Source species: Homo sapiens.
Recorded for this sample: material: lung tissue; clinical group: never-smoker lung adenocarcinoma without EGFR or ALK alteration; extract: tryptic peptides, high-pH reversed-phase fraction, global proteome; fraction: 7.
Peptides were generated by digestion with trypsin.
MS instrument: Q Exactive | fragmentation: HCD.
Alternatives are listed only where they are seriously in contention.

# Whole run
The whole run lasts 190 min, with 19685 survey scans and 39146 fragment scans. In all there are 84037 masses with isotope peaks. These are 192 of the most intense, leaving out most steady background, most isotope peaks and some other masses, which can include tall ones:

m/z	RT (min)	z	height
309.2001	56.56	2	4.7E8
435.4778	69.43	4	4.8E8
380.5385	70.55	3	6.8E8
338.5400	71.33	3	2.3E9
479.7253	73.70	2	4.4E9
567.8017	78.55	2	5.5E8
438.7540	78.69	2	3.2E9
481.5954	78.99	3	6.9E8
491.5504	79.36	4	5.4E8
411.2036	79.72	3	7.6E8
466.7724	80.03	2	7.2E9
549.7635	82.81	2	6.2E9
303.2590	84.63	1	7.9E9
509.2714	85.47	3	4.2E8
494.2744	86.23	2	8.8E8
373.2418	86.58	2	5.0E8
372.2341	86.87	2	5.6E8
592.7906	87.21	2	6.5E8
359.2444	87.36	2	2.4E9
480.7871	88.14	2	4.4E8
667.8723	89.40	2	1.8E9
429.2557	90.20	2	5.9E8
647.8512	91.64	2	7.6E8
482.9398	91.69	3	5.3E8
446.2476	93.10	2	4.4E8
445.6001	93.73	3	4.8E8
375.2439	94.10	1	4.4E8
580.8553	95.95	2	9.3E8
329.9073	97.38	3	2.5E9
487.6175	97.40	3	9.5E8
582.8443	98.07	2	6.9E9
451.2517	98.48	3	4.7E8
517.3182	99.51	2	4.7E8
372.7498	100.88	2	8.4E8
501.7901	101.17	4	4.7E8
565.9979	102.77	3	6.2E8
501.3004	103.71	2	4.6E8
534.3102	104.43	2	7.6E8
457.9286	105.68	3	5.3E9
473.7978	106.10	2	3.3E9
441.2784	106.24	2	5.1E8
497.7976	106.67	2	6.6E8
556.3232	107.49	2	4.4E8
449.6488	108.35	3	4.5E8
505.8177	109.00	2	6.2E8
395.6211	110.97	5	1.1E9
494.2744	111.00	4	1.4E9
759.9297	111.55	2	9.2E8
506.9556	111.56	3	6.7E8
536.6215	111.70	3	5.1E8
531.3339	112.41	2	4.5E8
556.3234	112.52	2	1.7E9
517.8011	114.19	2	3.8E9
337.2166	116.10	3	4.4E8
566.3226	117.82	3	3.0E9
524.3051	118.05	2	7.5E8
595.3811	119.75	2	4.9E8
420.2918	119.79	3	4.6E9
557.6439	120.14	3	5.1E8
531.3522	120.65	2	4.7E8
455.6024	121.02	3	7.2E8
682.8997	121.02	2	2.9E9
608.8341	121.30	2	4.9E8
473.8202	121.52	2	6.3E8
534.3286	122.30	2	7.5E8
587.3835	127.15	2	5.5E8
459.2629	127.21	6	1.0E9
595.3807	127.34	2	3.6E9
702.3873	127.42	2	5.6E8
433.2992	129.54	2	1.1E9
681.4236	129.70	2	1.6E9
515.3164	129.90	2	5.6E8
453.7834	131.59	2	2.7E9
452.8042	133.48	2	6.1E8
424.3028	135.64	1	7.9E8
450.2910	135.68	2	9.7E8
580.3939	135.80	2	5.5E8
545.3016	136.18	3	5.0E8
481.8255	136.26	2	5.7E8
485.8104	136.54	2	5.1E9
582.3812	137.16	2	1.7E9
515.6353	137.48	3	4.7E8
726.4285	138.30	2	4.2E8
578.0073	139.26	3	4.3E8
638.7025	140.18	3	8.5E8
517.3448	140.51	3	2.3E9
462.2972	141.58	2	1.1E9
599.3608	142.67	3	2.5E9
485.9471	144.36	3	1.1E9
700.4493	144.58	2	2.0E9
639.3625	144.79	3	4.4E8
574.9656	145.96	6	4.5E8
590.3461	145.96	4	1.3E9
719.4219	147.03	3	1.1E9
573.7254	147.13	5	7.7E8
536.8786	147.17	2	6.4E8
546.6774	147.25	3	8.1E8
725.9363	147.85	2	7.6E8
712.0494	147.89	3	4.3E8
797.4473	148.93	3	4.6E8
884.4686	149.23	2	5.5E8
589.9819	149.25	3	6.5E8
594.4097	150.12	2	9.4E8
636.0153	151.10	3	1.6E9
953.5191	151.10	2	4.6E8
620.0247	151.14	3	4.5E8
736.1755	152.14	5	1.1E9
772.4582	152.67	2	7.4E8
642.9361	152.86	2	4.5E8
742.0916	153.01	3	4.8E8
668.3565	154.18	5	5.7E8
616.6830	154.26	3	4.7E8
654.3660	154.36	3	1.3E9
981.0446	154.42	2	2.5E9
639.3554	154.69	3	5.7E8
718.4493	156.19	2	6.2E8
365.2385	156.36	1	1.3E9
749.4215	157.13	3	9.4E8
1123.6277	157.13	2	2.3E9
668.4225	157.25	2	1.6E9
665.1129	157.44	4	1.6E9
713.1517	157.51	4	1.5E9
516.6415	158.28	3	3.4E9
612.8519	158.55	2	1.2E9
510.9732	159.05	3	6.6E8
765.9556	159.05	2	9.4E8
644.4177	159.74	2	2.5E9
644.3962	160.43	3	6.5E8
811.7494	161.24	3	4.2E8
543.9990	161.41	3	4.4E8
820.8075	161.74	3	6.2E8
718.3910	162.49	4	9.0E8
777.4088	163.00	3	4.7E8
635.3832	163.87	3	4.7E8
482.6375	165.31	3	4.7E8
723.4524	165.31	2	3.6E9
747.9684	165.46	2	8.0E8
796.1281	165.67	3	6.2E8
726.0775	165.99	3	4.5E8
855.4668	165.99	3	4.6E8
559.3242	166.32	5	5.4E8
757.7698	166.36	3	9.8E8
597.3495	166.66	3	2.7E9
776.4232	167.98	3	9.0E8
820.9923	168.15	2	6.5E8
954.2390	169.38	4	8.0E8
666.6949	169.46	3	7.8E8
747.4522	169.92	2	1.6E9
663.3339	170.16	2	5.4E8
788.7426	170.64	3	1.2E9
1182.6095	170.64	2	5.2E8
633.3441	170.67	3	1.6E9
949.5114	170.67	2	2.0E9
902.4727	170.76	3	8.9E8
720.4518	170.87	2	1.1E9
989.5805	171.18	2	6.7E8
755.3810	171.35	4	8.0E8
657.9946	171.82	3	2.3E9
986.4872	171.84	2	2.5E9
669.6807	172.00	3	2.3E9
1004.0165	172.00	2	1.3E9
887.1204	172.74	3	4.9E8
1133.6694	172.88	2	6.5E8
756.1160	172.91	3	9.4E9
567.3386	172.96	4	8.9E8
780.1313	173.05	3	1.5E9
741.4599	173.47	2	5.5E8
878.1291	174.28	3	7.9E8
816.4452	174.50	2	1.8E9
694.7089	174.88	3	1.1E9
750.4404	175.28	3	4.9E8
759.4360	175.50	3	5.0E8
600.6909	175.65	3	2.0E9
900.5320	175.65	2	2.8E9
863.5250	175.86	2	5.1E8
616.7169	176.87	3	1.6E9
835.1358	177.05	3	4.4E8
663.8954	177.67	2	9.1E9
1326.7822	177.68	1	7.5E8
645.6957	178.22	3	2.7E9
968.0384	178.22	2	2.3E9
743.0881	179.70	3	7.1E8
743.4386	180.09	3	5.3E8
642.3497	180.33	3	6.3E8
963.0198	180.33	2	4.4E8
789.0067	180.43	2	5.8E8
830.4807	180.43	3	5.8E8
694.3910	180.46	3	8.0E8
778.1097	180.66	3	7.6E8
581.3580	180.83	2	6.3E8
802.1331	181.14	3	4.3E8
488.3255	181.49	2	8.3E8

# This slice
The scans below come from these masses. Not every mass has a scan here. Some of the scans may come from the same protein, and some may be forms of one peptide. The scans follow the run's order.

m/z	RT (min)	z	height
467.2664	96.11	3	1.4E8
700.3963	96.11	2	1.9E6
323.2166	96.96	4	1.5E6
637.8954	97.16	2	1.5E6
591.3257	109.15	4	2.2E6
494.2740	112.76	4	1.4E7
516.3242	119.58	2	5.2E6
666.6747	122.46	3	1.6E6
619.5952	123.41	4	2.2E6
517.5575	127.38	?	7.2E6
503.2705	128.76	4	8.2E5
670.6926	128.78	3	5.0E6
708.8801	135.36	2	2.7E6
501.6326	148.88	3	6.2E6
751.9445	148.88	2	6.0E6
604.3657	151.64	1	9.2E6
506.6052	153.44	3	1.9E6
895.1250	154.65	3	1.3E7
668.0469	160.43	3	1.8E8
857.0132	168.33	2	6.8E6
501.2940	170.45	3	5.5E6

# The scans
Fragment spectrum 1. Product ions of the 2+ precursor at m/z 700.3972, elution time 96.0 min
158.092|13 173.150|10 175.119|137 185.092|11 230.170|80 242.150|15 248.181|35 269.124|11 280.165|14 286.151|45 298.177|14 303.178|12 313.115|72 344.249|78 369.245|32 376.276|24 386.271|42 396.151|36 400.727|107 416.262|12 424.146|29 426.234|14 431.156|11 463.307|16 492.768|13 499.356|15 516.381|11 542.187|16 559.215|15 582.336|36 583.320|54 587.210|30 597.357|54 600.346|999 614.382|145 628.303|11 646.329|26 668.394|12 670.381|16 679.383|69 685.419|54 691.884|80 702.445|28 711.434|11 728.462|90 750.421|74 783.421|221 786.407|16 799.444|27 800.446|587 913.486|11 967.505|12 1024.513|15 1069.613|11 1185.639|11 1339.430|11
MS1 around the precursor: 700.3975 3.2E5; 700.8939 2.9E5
Labelled peaks: 175.119 y1 +R, 303.178 y2 +Q, 416.262 y3 +L, 600.346 y5 +PS, 786.407 y7 +AD, 386.271 b1 +(tmt)-R, 499.356 b2 +L, 614.382 b3 +D, 685.419 b4 +A, 800.446 b5 +D, 400.727 b5^2, 492.768 b7^2 +PS, 158.092 y1-NH3, 286.151 y2-NH3, 582.336 y5-H2O, 583.320 y5-NH3, 597.357 b3-NH3, 668.394 b4-NH3, 783.421 b5-NH3, 967.505 b7-NH3, 691.884 precursor-NH3^2, 185.092 internal PS, 242.150 internal LQ, 280.165 internal PSL-H2O, 298.177 internal PSL, 426.234 internal PSLQ, 230.170 intact tag
ID: (tmt)-RLDADPSLQR (secure)
Protein: Keratin, type II cytoskeletal 7 (KRT7, P08729) (or a close relative)

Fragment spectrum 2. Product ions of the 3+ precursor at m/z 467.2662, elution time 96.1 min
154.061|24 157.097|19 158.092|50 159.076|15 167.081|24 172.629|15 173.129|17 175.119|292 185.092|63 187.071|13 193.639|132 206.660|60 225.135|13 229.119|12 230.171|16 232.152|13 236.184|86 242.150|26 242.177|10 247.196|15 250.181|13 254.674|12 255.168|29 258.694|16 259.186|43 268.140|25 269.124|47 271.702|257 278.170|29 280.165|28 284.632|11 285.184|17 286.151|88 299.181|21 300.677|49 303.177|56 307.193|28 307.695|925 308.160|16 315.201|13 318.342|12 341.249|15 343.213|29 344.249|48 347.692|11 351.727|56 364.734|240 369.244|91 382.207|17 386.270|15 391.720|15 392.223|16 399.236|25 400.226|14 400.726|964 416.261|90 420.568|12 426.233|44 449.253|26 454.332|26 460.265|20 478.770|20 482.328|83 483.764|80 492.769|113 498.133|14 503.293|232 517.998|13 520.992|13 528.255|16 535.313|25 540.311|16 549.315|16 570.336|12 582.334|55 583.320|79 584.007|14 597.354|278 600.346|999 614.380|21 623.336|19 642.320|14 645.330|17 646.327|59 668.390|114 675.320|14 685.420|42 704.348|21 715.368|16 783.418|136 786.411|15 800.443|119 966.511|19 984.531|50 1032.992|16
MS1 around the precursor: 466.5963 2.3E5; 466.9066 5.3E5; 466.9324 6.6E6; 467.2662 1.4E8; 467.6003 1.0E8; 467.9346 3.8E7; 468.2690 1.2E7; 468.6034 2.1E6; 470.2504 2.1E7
The same neutral mass as scan 1, in a different charge state and at about the same time. Recurring here: scan 1's b5, b5^2, b7^2, y1, y2, y3, y5 and y7.
Labelled peaks: 175.119 y1 +R, 303.177 y2 +Q, 416.261 y3 +L, 503.293 y4 +S, 600.346 y5 +P, 300.677 y5^2, 715.368 y6 +D, 786.411 y7 +A, 386.270 b1 +(tmt)-R, 193.639 b1^2, 250.181 b2^2 +L, 614.380 b3 +D, 307.695 b3^2, 685.420 b4 +A, 343.213 b4^2, 800.443 b5 +D, 400.726 b5^2, 449.253 b6^2 +P, 984.531 b7 +S, 492.769 b7^2, 549.315 b8^2 +L, 158.092 y1-NH3, 286.151 y2-NH3, 399.236 y3-NH3, 582.334 y5-H2O, 583.320 y5-NH3, 482.328 b2-NH3, 597.354 b3-NH3, 299.181 b3-NH3^2, 668.390 b4-NH3, 783.418 b5-NH3, 391.720 b5-H2O^2, 966.511 b7-H2O, 483.764 b7-H2O^2, 540.311 b8-H2O^2, 157.097 internal PS-CO, 159.076 internal DA-CO, 167.081 internal PS-H2O, 185.092 internal PS, 187.071 internal DA, 229.119 internal LD, 242.150 internal LQ, 426.233 internal PSLQ, 230.171 intact tag
ID: (tmt)-RLDADPSLQR (secure)
Protein: Keratin, type II cytoskeletal 7 (KRT7, P08729) (or a close relative)

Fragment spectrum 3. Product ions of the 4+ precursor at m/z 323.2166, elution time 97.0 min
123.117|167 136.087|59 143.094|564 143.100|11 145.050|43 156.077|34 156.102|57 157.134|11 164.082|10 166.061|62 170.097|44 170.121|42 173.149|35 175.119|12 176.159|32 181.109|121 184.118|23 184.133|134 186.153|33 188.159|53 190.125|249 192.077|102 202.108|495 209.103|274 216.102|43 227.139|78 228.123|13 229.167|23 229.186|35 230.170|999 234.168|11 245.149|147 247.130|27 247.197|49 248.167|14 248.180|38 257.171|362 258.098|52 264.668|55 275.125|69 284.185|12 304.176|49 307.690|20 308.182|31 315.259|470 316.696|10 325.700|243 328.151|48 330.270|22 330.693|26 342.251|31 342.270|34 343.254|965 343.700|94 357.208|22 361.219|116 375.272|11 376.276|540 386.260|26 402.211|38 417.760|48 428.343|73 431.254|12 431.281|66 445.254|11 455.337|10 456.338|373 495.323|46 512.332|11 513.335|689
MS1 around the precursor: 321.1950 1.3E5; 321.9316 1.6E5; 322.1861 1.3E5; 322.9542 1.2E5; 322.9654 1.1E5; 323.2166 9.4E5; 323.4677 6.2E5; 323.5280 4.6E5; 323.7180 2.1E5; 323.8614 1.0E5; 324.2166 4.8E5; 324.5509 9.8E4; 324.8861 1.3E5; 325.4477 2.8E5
Labelled peaks: 376.276 y1 +K(tmt), 513.335 y2 +H, 257.171 y2^2, 325.700 y3^2 +H, 361.219 y4^2 +A, 417.760 y5^2 +L, 343.254 b1 +(tmt)-L, 456.338 b2 +L, 495.323 y2-H2O, 315.259 a1, 428.343 a2, 181.109 internal AH-CO, 209.103 internal AH, 247.130 internal HH-CO, 275.125 internal HH, 230.170 intact tag
ID: (tmt)-LLLAHHK(tmt) (secure)
Protein: Exportin-6 (XPO6, Q96QU8)

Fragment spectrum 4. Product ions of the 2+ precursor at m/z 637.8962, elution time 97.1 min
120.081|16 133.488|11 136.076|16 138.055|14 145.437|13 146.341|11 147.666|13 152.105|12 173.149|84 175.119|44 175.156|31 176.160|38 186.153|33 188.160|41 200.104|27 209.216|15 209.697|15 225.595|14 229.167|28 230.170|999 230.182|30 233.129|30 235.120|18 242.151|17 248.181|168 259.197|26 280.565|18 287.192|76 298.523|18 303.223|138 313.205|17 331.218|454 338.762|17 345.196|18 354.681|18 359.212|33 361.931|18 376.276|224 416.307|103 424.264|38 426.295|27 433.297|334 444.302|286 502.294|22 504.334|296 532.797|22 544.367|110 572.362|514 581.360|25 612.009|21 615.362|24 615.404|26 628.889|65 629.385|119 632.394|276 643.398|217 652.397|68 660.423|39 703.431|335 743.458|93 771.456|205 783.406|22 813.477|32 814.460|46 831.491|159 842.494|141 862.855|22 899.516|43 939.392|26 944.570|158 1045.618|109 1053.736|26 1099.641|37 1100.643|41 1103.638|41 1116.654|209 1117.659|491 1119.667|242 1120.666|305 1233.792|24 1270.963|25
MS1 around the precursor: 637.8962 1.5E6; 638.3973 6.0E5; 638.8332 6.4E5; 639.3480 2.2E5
Labelled peaks: 376.276 y1 +K(tmt), 433.297 y2 +G, 504.334 y3 +A, 632.394 y4 +Q, 703.431 y5 +A, 831.491 y6 +Q, 944.570 y7 +L, 331.218 b1 +(tmt)-T, 444.302 b2 +L, 572.362 b3 +Q, 643.398 b4 +A, 771.456 b5 +Q, 842.494 b6 +A, 899.516 b7 +G, 615.362 y4-NH3, 814.460 y6-NH3, 426.295 b2-H2O, 303.223 a1, 416.307 a2, 544.367 a3, 615.404 a4, 743.458 a5, 628.889 precursor-H2O^2, 629.385 precursor-NH3^2, 200.104 internal QA, 242.151 internal LQ, 230.170 intact tag
ID: (tmt)-TLQAQAGK(tmt) (secure)
Protein: Keratin, type II cytoskeletal 7 (KRT7, P08729) (or a close relative)

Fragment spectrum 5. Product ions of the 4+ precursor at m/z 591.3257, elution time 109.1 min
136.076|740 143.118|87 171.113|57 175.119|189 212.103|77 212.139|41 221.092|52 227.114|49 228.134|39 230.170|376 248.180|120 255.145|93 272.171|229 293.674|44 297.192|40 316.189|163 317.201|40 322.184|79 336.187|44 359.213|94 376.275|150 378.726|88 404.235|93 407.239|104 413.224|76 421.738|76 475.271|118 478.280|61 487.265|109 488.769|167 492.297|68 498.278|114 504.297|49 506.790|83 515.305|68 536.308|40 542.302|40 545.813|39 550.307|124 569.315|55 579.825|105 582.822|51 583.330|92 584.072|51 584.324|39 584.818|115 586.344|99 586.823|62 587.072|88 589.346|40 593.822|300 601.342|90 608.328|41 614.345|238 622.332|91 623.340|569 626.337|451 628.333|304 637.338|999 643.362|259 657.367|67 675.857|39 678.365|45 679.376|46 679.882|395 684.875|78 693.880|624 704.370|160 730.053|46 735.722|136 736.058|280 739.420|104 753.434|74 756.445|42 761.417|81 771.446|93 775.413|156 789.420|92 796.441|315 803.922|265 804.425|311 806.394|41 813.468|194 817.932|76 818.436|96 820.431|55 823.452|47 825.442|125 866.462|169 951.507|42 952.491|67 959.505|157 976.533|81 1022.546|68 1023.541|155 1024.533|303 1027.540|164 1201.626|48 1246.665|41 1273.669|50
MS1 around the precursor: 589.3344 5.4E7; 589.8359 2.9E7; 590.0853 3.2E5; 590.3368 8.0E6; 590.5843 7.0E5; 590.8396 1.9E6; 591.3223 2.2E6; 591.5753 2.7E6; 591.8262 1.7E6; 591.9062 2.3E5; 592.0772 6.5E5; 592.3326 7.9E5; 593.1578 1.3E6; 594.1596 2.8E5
Labelled peaks: 175.119 y1 +R, 272.171 y2 +P, 515.305 y4 +SR, 586.344 y5 +A, 293.674 y5^2, 643.362 y6 +G, 322.184 y6^2, 756.445 y7 +L, 378.726 y7^2, 813.468 y8 +G, 407.239 y8^2, 976.533 y9 +Y, 488.769 y9^2, 675.857 y13^2, 704.370 y14^2 +G, 789.420 y16^2 +GL, 817.932 y17^2 +G, 866.462 y18^2 +P, 1023.541 y21^2 +SAR, 317.201 b1 +(tmt)-S, 404.235 b2 +S, 475.271 b3 +A, 316.189 b4^2 +R, 421.738 b7^2 +PGG, 478.280 b8^2 +L, 506.790 b9^2 +G, 550.307 b10^2 +S, 593.822 b11^2 +S, 1273.669 b12 +S, 637.338 b12^2, 693.880 b13^2 +L, 775.413 b14^2 +Y, 803.922 b15^2 +G, 730.053 b21^3, 255.145 y2-NH3, 498.278 y4-NH3, 569.315 y5-NH3, 626.337 y6-NH3, 739.420 y7-NH3, 796.441 y8-NH3, 959.505 y9-NH3, 536.308 y10-H2O^2, 579.825 y11-H2O^2, 623.340 y12-H2O^2, 614.345 b4-NH3, 825.442 b7-NH3, 413.224 b7-NH3^2, 584.818 b11-H2O^2, 628.333 b12-H2O^2, 684.875 b13-H2O^2, 586.823 precursor-H2O^4, 587.072 precursor-NH3^4, 143.118 internal GL-CO, 171.113 internal GL, 212.103 internal PGG, 221.092 internal YG, 228.134 internal GGL, 136.076 imm Y, 230.170 intact tag, 804.425 b15^2 M+1, 818.436 y17^2 M+1
ID: (tmt)-SSARPGGLGSSSLYGLGASRPR (secure)
Protein: Keratin, type II cytoskeletal 7 (KRT7, P08729) (or a close relative)

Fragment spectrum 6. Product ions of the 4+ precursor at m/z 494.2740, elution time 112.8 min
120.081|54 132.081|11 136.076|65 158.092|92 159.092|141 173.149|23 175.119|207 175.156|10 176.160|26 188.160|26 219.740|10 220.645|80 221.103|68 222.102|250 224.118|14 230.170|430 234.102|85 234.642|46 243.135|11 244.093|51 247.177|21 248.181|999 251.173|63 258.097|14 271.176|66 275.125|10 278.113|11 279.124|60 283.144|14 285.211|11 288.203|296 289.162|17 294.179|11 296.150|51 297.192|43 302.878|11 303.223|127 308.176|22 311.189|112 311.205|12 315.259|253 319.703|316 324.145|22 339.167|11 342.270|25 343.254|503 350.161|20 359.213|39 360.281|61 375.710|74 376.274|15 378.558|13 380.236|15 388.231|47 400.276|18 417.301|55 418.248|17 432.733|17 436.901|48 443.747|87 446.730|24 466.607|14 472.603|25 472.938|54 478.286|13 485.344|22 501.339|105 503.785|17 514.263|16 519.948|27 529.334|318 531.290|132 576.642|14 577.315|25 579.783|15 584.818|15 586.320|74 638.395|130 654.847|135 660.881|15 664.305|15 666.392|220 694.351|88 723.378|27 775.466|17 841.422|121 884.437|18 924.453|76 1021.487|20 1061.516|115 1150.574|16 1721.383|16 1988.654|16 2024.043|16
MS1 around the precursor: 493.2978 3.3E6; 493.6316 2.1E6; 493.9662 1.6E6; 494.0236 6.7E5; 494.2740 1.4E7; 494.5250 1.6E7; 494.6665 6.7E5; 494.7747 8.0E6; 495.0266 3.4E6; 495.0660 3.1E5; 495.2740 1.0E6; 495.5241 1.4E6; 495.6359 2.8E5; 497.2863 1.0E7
Labelled peaks: none made
ID: unassigned

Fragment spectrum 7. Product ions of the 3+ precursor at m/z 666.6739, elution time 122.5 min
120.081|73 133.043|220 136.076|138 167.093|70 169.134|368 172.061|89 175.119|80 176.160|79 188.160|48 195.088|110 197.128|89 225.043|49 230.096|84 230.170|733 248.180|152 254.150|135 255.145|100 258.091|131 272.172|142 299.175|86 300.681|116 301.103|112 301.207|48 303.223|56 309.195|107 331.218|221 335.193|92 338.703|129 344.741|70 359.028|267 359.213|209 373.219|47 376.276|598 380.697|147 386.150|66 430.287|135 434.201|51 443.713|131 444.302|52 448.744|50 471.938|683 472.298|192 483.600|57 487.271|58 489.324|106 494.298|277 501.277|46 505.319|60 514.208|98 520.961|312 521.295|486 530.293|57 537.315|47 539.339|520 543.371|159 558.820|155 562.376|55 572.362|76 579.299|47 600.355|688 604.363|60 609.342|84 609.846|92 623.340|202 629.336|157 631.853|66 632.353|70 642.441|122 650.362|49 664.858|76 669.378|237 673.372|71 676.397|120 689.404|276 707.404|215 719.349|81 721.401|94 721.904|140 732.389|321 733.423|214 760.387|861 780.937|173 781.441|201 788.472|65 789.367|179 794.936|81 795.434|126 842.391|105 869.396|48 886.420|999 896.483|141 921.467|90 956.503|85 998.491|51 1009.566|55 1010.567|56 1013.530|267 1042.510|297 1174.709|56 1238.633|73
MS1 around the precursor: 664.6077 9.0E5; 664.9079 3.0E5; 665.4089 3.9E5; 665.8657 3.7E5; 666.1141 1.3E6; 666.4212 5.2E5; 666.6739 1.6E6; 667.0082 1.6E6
Labelled peaks: 175.119 y1 +R, 272.172 y2 +P, 373.219 y3 +T, 501.277 y4 +Q, 629.336 y5 +Q, 789.367 y6 +C(cam), 886.420 y7 +P, 443.713 y7^2, 1042.510 y9 +GV, 1238.633 y11 +PV, 359.213 b1 +(tmt)-E, 472.298 b2 +L, 600.355 b3 +Q, 760.387 b4 +C(cam), 956.503 b6 +PV, 1013.530 b7 +G, 255.145 y2-NH3, 869.396 y7-NH3, 331.218 a1, 444.302 a2, 572.362 a3, 732.389 a4, 254.150 internal PVG, 386.150 internal QC(cam)P, 514.208 internal PC(cam)QQ, 133.043 imm C(cam), 230.170 intact tag
ID: (tmt)-ELQC(cam)PVGVPC(cam)QQTPR (secure)
Protein: Neurogenic locus notch homolog protein 3 (NOTCH3, Q9UM47)
Probable second peptide in the scan: (tmt)-TK(tmt)PSDEEM(ox)LFIYGHYK(tmt) (4+), giving 376.276 y1, 539.339 y2, 676.397 y3, 733.423 y4, 896.483 y5, 1009.566 y6

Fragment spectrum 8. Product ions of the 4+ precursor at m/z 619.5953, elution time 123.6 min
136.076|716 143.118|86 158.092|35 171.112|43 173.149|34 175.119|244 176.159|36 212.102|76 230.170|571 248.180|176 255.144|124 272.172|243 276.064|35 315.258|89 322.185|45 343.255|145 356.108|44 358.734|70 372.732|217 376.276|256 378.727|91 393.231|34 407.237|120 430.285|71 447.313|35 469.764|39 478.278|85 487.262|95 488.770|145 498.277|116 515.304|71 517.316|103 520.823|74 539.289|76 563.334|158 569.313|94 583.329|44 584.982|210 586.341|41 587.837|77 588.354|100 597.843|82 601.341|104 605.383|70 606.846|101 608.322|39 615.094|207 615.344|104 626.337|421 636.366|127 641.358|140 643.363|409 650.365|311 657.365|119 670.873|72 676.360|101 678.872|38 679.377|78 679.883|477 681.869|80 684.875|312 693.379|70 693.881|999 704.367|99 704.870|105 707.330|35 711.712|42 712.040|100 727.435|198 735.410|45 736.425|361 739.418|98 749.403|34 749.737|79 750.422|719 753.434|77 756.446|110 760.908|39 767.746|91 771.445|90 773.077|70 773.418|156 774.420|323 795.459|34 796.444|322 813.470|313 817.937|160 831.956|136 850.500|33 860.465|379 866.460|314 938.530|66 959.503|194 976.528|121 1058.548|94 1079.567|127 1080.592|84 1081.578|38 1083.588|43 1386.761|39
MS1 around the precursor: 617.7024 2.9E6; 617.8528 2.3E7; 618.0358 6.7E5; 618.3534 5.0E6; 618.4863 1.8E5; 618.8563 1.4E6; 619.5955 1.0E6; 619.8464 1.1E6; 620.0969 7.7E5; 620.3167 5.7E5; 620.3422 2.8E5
Relative to scan 5, this peptide measures about 113.08 Da heavier. Shared peaks include that scan's y7^2, y8, y8^2, y9, y9^2, y14^2, y17^2 and y18^2. Shifted by that mass, divided by the ion's charge: that scan's b1 to 430.285 (b2 here), b2 to 517.316 (b3 here), b3 to 588.354 (b4 here), b4^2 to 372.732 (b5^2 here), b7^2 to 478.278 (b8^2 here).
Labelled peaks: 175.119 y1 +R, 272.172 y2 +P, 515.304 y4 +SR, 586.341 y5 +A, 643.363 y6 +G, 322.185 y6^2, 756.446 y7 +L, 378.727 y7^2, 813.470 y8 +G, 407.237 y8^2, 976.528 y9 +Y, 488.770 y9^2, 704.367 y14^2, 760.908 y15^2 +L, 817.937 y17^2 +GG, 866.460 y18^2 +P, 711.712 y22^3, 343.255 b1 +(tmt)-L, 430.285 b2 +S, 517.316 b3 +S, 588.354 b4 +A, 372.732 b5^2 +R, 478.278 b8^2 +PGG, 563.334 b10^2 +LG, 606.846 b11^2 +S, 650.365 b12^2 +S, 1386.761 b13 +S, 693.881 b13^2, 750.422 b14^2 +L, 831.956 b15^2 +Y, 860.465 b16^2 +G, 735.410 b21^3, 767.746 b22^3 +P, 158.092 y1-NH3, 255.144 y2-NH3, 498.277 y4-NH3, 569.313 y5-NH3, 626.337 y6-NH3, 739.418 y7-NH3, 795.459 y8-H2O, 796.444 y8-NH3, 959.503 y9-NH3, 1058.548 y22-NH3^2, 727.435 b5-NH3, 938.530 b8-NH3, 469.764 b8-NH3^2, 597.843 b11-H2O^2, 641.358 b12-H2O^2, 684.875 b13-H2O^2, 315.258 a1, 615.094 precursor-H2O^4, 615.344 precursor-NH3^4, 143.118 internal GL-CO, 171.112 internal GL, 212.102 internal PGG, 136.076 imm Y, 230.170 intact tag, 704.870 y14^2 M+1, 712.040 y22^3 M+1
ID: (tmt)-LSSARPGGLGSSSLYGLGASRPR (secure)
Protein: Keratin, type II cytoskeletal 7 (KRT7, P08729) (or a close relative)

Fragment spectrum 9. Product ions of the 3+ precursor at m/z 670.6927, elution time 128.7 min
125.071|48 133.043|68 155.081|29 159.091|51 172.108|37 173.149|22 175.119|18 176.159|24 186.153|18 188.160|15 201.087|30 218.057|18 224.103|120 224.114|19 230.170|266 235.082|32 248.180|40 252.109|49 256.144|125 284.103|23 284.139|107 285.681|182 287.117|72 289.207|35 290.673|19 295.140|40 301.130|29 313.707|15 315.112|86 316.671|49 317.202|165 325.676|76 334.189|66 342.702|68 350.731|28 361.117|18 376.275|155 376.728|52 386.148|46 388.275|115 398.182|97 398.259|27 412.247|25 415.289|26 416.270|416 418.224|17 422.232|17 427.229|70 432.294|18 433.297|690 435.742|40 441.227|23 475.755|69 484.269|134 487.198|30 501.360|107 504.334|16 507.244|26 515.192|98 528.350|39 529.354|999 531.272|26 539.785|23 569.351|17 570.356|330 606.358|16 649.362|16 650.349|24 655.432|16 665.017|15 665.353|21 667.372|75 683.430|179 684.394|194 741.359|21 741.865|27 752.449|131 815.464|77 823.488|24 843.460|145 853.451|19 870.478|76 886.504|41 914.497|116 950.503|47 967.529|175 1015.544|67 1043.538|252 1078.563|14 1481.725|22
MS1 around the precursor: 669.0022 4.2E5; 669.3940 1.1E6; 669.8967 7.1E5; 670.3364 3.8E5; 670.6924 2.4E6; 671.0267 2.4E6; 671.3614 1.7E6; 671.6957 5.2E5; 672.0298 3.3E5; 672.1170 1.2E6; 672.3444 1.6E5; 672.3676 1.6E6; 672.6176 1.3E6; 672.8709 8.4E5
Labelled peaks: 376.275 y1 +K(tmt), 433.297 y2 +G, 570.356 y3 +H, 285.681 y3^2, 684.394 y4 +N, 342.702 y4^2, 870.478 y5 +W, 435.742 y5^2, 967.529 y6 +P, 484.269 y6^2, 1481.725 y11, 741.359 y11^2, 317.202 b1 +(tmt)-S, 416.270 b2 +V, 529.354 b3 +L, 683.430 b5 +PG, 843.460 b6 +C(cam), 914.497 b7 +A, 1043.538 b8 +E, 415.289 y2-H2O, 667.372 y4-NH3, 334.189 y4-NH3^2, 853.451 y5-NH3, 427.229 y5-NH3^2, 950.503 y6-NH3, 475.755 y6-NH3^2, 1078.563 y7-H2O, 539.785 y7-H2O^2, 398.259 b2-H2O, 289.207 a1, 388.275 a2, 501.360 a3, 655.432 a5, 815.464 a6, 886.504 a7, 1015.544 a8, 665.017 precursor-NH3^3, 155.081 internal PG, 201.087 internal AE, 224.114 internal NH-CO, 252.109 internal NH, 256.144 internal PW-CO, 284.139 internal PW, 301.130 internal WN, 315.112 internal PGC(cam), 361.117 internal C(cam)AE, 386.148 internal PGC(cam)A, 398.182 internal PWN, 515.192 internal PGC(cam)AE, 133.043 imm C(cam), 159.091 imm W, 230.170 intact tag, 665.353 precursor-NH3^3 M+1, 741.865 y11^2 M+1
ID: (tmt)-SVLPGC(cam)AEPWNHGK(tmt) (secure)
Protein: Immunoglobulin heavy constant alpha 1 (IGHA1, P01876)

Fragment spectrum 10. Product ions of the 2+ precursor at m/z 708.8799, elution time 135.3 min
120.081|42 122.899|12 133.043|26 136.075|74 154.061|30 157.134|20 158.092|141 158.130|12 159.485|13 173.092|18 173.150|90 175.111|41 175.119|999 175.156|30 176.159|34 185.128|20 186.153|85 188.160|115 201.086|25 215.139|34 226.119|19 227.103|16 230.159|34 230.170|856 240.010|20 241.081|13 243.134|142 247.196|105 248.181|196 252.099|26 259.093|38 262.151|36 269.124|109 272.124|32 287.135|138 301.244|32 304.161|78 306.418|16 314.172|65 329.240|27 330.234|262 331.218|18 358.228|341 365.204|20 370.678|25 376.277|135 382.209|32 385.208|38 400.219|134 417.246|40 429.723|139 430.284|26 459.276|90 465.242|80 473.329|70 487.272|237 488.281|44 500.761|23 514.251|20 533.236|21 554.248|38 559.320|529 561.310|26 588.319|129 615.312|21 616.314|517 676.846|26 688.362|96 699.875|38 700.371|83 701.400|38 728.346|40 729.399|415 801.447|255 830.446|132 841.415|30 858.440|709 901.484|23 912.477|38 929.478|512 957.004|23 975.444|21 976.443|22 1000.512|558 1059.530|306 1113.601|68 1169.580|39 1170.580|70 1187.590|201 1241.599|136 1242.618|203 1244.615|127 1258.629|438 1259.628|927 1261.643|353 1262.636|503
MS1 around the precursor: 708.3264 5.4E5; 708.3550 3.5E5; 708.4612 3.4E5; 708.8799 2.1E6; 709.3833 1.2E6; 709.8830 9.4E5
Labelled peaks: 175.119 y1 +R, 304.161 y2 +Q(deam), 417.246 y3 +L, 488.281 y4 +A, 559.320 y5 +A, 688.362 y6 +E, 801.447 y7 +L, 1059.530 y9 +EE, 358.228 b1 +(tmt)-Q, 487.272 b2 +E, 616.314 b3 +E, 729.399 b4 +L, 858.440 b5 +E, 929.478 b6 +A, 1000.512 b7 +A, 1113.601 b8 +L, 158.092 y1-NH3, 287.135 y2-NH3, 400.219 y3-NH3, 912.477 y8-H2O, 841.415 b5-NH3, 330.234 a1, 459.276 a2, 588.319 a3, 701.400 a4, 830.446 a5, 901.484 a6, 699.875 precursor-H2O^2, 700.371 precursor-NH3^2, 157.134 internal AL-CO, 173.092 internal EA-CO, 185.128 internal AL, 201.086 internal EA, 215.139 internal EL-CO, 241.081 internal EE-H2O, 243.134 internal EL, 259.093 internal EE, 272.124 internal EAA, 314.172 internal LEA, 385.208 internal LEAA, 230.170 intact tag
ID: (tmt)-QEELEAALQ(deam)R (secure)
Protein: Keratin, type II cytoskeletal 7 (KRT7, P08729) (or a close relative)

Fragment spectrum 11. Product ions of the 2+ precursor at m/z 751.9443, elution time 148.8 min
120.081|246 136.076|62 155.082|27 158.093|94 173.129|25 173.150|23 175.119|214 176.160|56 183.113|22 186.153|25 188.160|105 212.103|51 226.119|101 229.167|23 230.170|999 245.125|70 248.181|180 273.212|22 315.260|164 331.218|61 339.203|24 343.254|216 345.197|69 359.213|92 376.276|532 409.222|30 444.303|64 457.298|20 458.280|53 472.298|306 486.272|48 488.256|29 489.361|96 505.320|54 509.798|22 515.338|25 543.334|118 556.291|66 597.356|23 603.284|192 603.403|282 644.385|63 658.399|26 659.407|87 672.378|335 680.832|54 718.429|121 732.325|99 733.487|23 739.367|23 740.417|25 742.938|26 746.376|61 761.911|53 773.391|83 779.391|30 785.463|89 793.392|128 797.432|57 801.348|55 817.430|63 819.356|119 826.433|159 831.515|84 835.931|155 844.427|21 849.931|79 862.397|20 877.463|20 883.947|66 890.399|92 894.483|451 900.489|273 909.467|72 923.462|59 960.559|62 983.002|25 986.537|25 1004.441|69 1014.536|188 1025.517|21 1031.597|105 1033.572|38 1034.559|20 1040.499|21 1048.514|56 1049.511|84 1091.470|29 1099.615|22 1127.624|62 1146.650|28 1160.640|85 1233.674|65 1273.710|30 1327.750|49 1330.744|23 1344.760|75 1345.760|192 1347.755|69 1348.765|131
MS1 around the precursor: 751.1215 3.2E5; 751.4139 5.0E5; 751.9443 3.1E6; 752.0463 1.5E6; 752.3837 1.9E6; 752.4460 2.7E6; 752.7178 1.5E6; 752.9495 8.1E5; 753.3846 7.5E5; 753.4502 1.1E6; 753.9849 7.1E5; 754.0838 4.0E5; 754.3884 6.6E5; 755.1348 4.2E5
Labelled peaks: 376.276 y1 +K(tmt), 489.361 y2 +I, 603.403 y3 +N, 718.429 y4 +D, 831.515 y5 +I, 960.559 y6 +E, 1031.597 y7 +A, 1160.640 y8 +Q(deam), 343.254 b1 +(tmt)-L, 472.298 b2 +Q(deam), 543.334 b3 +A, 672.378 b4 +E, 785.463 b5 +I, 900.489 b6 +D, 1014.536 b7 +N, 1127.624 b8 +I, 315.260 a1, 444.303 a2, 515.338 a3, 644.385 a4, 986.537 a7, 1099.615 a8, 742.938 precursor-H2O^2, 230.170 intact tag
ID: (tmt)-LQ(deam)AEIDNIK(tmt) (secure)
Protein: Keratin, type II cytoskeletal 7 (KRT7, P08729) (or a close relative)

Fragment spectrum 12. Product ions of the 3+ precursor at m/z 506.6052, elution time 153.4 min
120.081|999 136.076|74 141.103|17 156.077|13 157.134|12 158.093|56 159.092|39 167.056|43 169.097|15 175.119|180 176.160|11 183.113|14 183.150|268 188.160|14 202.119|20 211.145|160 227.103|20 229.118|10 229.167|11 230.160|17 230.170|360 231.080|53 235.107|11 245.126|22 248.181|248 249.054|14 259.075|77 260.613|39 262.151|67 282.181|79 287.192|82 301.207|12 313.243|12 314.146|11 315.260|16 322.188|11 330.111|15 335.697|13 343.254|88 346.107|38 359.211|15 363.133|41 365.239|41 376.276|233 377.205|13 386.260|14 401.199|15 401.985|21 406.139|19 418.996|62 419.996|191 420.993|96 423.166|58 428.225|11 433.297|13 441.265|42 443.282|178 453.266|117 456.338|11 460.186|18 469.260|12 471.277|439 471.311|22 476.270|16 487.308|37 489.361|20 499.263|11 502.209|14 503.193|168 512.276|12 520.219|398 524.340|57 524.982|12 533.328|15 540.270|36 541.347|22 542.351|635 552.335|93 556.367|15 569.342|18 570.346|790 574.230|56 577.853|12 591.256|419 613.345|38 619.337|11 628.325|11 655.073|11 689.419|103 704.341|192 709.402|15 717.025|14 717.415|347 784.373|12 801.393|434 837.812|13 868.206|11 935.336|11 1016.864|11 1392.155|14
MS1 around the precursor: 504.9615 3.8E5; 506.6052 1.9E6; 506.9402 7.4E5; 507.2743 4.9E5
Labelled peaks: none made
ID: not identified

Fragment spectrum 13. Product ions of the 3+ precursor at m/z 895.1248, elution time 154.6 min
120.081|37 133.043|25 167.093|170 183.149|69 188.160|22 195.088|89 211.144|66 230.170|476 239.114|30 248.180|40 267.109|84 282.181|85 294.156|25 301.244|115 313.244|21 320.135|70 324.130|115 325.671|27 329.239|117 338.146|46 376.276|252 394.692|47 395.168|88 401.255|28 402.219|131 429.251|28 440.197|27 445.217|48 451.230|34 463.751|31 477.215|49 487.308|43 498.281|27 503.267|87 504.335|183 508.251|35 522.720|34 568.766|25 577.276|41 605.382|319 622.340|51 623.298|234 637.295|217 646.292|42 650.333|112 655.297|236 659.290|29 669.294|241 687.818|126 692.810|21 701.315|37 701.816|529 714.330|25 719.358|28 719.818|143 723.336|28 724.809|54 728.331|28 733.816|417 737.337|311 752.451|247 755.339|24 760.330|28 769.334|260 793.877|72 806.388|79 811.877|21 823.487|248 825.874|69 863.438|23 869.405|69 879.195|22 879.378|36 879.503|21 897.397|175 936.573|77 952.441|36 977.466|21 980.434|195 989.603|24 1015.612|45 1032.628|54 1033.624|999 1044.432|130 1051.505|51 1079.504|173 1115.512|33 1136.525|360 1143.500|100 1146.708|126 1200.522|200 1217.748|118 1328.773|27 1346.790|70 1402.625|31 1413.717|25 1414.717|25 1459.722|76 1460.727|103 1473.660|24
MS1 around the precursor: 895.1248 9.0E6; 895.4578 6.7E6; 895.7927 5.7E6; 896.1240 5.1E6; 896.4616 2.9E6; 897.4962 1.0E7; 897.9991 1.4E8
Labelled peaks: 376.276 y1 +K(tmt), 504.335 y2 +Q, 605.382 y3 +T, 752.451 y4 +F, 823.487 y5 +A, 936.573 y6 +L, 1033.624 y7 +P, 1146.708 y8 +L, 1217.748 y9 +A, 1346.790 y10 +E, 402.219 b2 +(tmt)-GD, 503.267 b3 +T, 650.333 b4 +F, 897.397 b6 +SC(cam), 1044.432 b7 +M(ox), 1143.500 b8 +V, 1200.522 b9 +G, 669.294 b10^2 +H, 733.816 b11^2 +E, 769.334 b12^2 +A, 825.874 b13^2 +L, 487.308 y2-NH3, 1015.612 y7-H2O, 1328.773 y10-H2O, 719.358 b5-H2O, 980.434 b7-CH4SO, 1079.504 b8-CH4SO, 1136.525 b9-CH4SO, 1402.625 b11-CH4SO, 724.809 b11-H2O^2, 1473.660 b12-CH4SO, 760.330 b12-H2O^2, 622.340 a4, 869.405 a6, 1115.512 a8, 167.093 internal GH-CO, 183.149 internal LP-CO, 195.088 internal GH, 211.144 internal LP, 239.114 internal HE-CO, 267.109 internal HE, 282.181 internal ALP, 294.156 internal VGH, 320.135 internal HEA-H2O, 324.130 internal GHE, 338.146 internal HEA, 395.168 internal GHEA, 429.251 internal PLAF, 451.230 internal HEAL, 120.081 imm F, 133.043 imm C(cam), 230.170 intact tag
ID: (tmt)-GDTFSC(cam)M(ox)VGHEALPLAFTQK(tmt) (secure)
Protein: Immunoglobulin heavy constant alpha 1 (IGHA1, P01876)

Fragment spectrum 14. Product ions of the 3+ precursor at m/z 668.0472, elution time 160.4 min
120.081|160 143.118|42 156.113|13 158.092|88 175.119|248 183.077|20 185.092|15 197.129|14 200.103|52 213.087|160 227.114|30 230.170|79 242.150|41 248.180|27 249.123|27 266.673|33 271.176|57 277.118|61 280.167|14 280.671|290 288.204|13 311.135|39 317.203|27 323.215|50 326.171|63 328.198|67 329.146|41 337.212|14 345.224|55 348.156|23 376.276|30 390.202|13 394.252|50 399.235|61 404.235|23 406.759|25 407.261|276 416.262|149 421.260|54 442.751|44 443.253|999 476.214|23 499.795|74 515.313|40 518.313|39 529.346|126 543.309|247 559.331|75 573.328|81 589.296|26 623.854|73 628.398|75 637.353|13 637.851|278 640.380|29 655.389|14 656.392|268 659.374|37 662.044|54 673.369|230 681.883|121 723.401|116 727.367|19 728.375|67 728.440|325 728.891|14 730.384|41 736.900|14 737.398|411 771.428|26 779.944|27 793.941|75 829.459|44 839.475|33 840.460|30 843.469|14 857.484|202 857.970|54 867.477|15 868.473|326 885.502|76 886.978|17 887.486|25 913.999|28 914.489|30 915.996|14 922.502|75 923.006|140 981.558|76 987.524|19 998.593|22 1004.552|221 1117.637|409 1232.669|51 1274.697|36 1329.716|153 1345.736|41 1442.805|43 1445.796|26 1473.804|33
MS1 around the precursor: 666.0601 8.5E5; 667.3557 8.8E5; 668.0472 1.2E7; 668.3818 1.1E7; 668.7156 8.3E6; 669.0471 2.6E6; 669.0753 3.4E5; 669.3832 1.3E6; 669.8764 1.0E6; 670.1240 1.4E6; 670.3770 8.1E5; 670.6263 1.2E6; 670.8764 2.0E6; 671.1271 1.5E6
Labelled peaks: 175.119 y1 +R, 288.204 y2 +L, 345.224 y3 +G, 416.262 y4 +A, 529.346 y5 +I, 728.440 y7 +AQ, 857.484 y8 +E, 1004.552 y9 +F, 1117.637 y10 +I, 1232.669 y11 +D, 1329.716 y12 +P, 1442.805 y13 +L, 843.469 y15^2 +SR, 317.203 b1 +(tmt)-S, 404.235 b2 +S, 280.671 b3^2 +R, 337.212 b4^2 +L, 885.502 b6 +PD, 443.253 b6^2, 499.795 b7^2 +I, 573.328 b8^2 +F, 1274.697 b9 +E, 637.851 b9^2, 1345.736 b10 +A, 673.369 b10^2, 737.398 b11^2 +Q, 793.941 b12^2 +I, 829.459 b13^2 +A, 857.970 b14^2 +G, 158.092 y1-NH3, 271.176 y2-NH3, 328.198 y3-NH3, 399.235 y4-NH3, 640.380 y6-NH3, 839.475 y8-H2O, 840.460 y8-NH3, 987.524 y9-NH3, 543.309 b3-NH3, 656.392 b4-NH3, 868.473 b6-NH3, 981.558 b7-NH3, 728.891 b11-NH3^2, 662.044 precursor-H2O^3, 185.092 internal PD-CO, 200.103 internal AQ, 213.087 internal PD, 242.150 internal QI, 249.123 internal FE-CO, 277.118 internal FE, 311.135 internal EAQ-H2O, 326.171 internal LPD, 329.146 internal EAQ, 348.156 internal FEA, 390.202 internal IFE, 476.214 internal FEAQ, 120.081 imm F, 230.170 intact tag
ID: (tmt)-SSRLPDIFEAQIAGLR (secure)
Protein: Keratin, type II cytoskeletal 7 (KRT7, P08729) (or a close relative)

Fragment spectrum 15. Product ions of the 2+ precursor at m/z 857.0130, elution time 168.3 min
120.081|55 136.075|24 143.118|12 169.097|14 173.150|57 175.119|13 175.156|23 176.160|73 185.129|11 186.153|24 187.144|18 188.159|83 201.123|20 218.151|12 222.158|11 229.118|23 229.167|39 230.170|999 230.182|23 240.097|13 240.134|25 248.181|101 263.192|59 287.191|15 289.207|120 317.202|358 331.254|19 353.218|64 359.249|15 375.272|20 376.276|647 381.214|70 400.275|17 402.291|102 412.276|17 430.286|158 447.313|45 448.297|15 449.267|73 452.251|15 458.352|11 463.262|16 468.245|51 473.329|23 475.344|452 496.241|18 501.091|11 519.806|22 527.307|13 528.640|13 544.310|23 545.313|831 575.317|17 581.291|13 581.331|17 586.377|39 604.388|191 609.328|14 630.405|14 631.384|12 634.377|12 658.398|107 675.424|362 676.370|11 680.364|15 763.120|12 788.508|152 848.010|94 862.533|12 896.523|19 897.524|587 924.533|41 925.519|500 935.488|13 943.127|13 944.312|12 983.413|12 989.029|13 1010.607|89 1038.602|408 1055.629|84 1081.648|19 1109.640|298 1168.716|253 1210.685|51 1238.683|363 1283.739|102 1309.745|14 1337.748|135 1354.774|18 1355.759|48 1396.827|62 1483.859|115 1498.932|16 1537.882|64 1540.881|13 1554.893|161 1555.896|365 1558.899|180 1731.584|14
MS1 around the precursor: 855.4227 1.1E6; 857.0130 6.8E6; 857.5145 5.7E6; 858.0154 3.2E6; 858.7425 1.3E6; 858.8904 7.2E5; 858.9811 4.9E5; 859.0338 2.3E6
Labelled peaks: 376.276 y1 +K(tmt), 475.344 y2 +V, 604.388 y3 +E, 675.424 y4 +A, 788.508 y5 +I, 1055.629 y8 +D(-h2o)GI, 1168.716 y9 +L, 1283.739 y10 +D, 1396.827 y11 +L, 317.202 b1 +(tmt)-S, 430.286 b2 +L, 545.313 b3 +D, 658.398 b4 +L, 925.519 b7 +D(-h2o)GI, 1038.602 b8 +I, 1109.640 b9 +A, 1238.683 b10 +E, 1337.748 b11 +V, 359.249 y1-NH3, 586.377 y3-H2O, 519.806 y8-NH3^2, 412.276 b2-H2O, 527.307 b3-H2O, 289.207 a1, 402.291 a2, 630.405 a4, 897.524 a7, 1010.607 a8, 1081.648 a9, 1210.685 a10, 848.010 precursor-H2O^2, 185.129 internal IA, 201.123 internal LD-CO, 229.118 internal LD, 381.214 internal LD(-h2o)GI, 230.170 intact tag
ID: (tmt)-SLDLD(-h2o)GIIAEVK(tmt) (probable)
Protein: Keratin, type II cytoskeletal 7 (KRT7, P08729) (or a close relative)

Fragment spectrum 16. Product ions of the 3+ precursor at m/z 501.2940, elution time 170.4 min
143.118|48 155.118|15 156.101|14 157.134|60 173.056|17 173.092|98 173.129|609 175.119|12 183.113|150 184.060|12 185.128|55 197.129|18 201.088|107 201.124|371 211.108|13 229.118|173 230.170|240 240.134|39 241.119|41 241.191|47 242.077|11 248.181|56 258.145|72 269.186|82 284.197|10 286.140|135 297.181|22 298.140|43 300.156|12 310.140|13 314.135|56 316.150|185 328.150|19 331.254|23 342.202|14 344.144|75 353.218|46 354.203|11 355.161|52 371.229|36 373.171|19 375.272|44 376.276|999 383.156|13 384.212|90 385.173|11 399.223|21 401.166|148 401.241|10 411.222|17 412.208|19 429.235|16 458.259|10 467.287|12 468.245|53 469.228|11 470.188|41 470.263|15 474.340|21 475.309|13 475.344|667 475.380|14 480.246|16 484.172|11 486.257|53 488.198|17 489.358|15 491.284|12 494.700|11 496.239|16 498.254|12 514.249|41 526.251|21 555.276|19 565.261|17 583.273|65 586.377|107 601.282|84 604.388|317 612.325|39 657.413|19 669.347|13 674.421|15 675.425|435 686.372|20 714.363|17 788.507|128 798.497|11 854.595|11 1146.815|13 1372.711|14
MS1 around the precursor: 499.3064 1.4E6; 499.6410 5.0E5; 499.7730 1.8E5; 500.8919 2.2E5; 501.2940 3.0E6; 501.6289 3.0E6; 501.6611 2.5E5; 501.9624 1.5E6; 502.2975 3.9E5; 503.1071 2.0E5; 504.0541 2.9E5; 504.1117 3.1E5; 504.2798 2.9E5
Compared with scan 15, the neutral mass is about 211.15 Da lighter. Recurring here: scan 15's y1, y2, y3, y4 and y5. Moved by the same mass: scan 15's b7 to 714.363.
Labelled peaks: 376.276 y1 +K(tmt), 475.344 y2 +V, 604.388 y3 +E, 675.425 y4 +A, 788.507 y5 +I, 201.124 b2 +SL, 316.150 b3 +D, 429.235 b4 +L, 601.282 b6 +DG, 714.363 b7 +I, 586.377 y3-H2O, 657.413 y4-H2O, 183.113 b2-H2O, 298.140 b3-H2O, 411.222 b4-H2O, 526.251 b5-H2O, 583.273 b6-H2O, 173.129 a2, 401.241 a4, 686.372 a7, 157.134 internal IA-CO, 173.056 internal DG, 173.092 internal AE-CO, 185.128 internal IA, 201.088 internal AE, 229.118 internal LD, 284.197 internal GII, 286.140 internal LDG, 300.156 internal AEV, 342.202 internal LDL, 344.144 internal DLD, 399.223 internal LDGI, 401.166 internal DLDG, 230.170 intact tag
ID: SLDLDGIIAEVK(tmt) (secure)
Protein: Keratin, type II cytoskeletal 7 (KRT7, P08729) (or a close relative)

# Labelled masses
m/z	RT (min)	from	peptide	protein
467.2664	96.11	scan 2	(tmt)-RLDADPSLQR	KRT7 (or a close relative)
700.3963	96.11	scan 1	(tmt)-RLDADPSLQR	KRT7 (or a close relative)
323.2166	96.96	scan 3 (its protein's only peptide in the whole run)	(tmt)-LLLAHHK(tmt)	XPO6 (rests on one peptide)
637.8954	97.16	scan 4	(tmt)-TLQAQAGK(tmt)	KRT7 (or a close relative)
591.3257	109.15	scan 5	(tmt)-SSARPGGLGSSSLYGLGASRPR	KRT7 (or a close relative)
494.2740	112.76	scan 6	unlabelled	-
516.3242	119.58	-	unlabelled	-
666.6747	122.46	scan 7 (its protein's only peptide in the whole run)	(tmt)-ELQC(cam)PVGVPC(cam)QQTPR	NOTCH3 (rests on one peptide)
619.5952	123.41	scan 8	(tmt)-LSSARPGGLGSSSLYGLGASRPR	KRT7 (or a close relative)
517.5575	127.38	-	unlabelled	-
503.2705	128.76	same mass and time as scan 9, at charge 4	(tmt)-SVLPGC(cam)AEPWNHGK(tmt)	IGHA1
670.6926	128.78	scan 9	(tmt)-SVLPGC(cam)AEPWNHGK(tmt)	IGHA1
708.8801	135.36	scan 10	(tmt)-QEELEAALQ(deam)R	KRT7 (or a close relative)
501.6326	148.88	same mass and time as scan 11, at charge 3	(tmt)-LQ(deam)AEIDNIK(tmt)	KRT7 (or a close relative)
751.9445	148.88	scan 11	(tmt)-LQ(deam)AEIDNIK(tmt)	KRT7 (or a close relative)
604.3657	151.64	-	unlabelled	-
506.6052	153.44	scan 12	unlabelled	-
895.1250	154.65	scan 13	(tmt)-GDTFSC(cam)M(ox)VGHEALPLAFTQK(tmt)	IGHA1
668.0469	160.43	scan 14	(tmt)-SSRLPDIFEAQIAGLR	KRT7 (or a close relative)
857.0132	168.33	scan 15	(tmt)-SLDLD(-h2o)GIIAEVK(tmt)	KRT7 (or a close relative)
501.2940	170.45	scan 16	SLDLDGIIAEVK(tmt)	KRT7 (or a close relative)

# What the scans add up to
- Scans 1, 2, 4, 5, 8, 10, 11, 14, 15 and 16: 8 peptides of Keratin, type II cytoskeletal 7 (KRT7, P08729). These scans cover residues 26-48, 77-86, 134-149, 254-265, 289-296, 318-326 and 354-363 of its 469 residues.
- Scans 9 and 13: 2 peptides of Immunoglobulin heavy constant alpha 1 (IGHA1, P01876). These scans cover residues 187-200 and 308-327 of its 398 residues.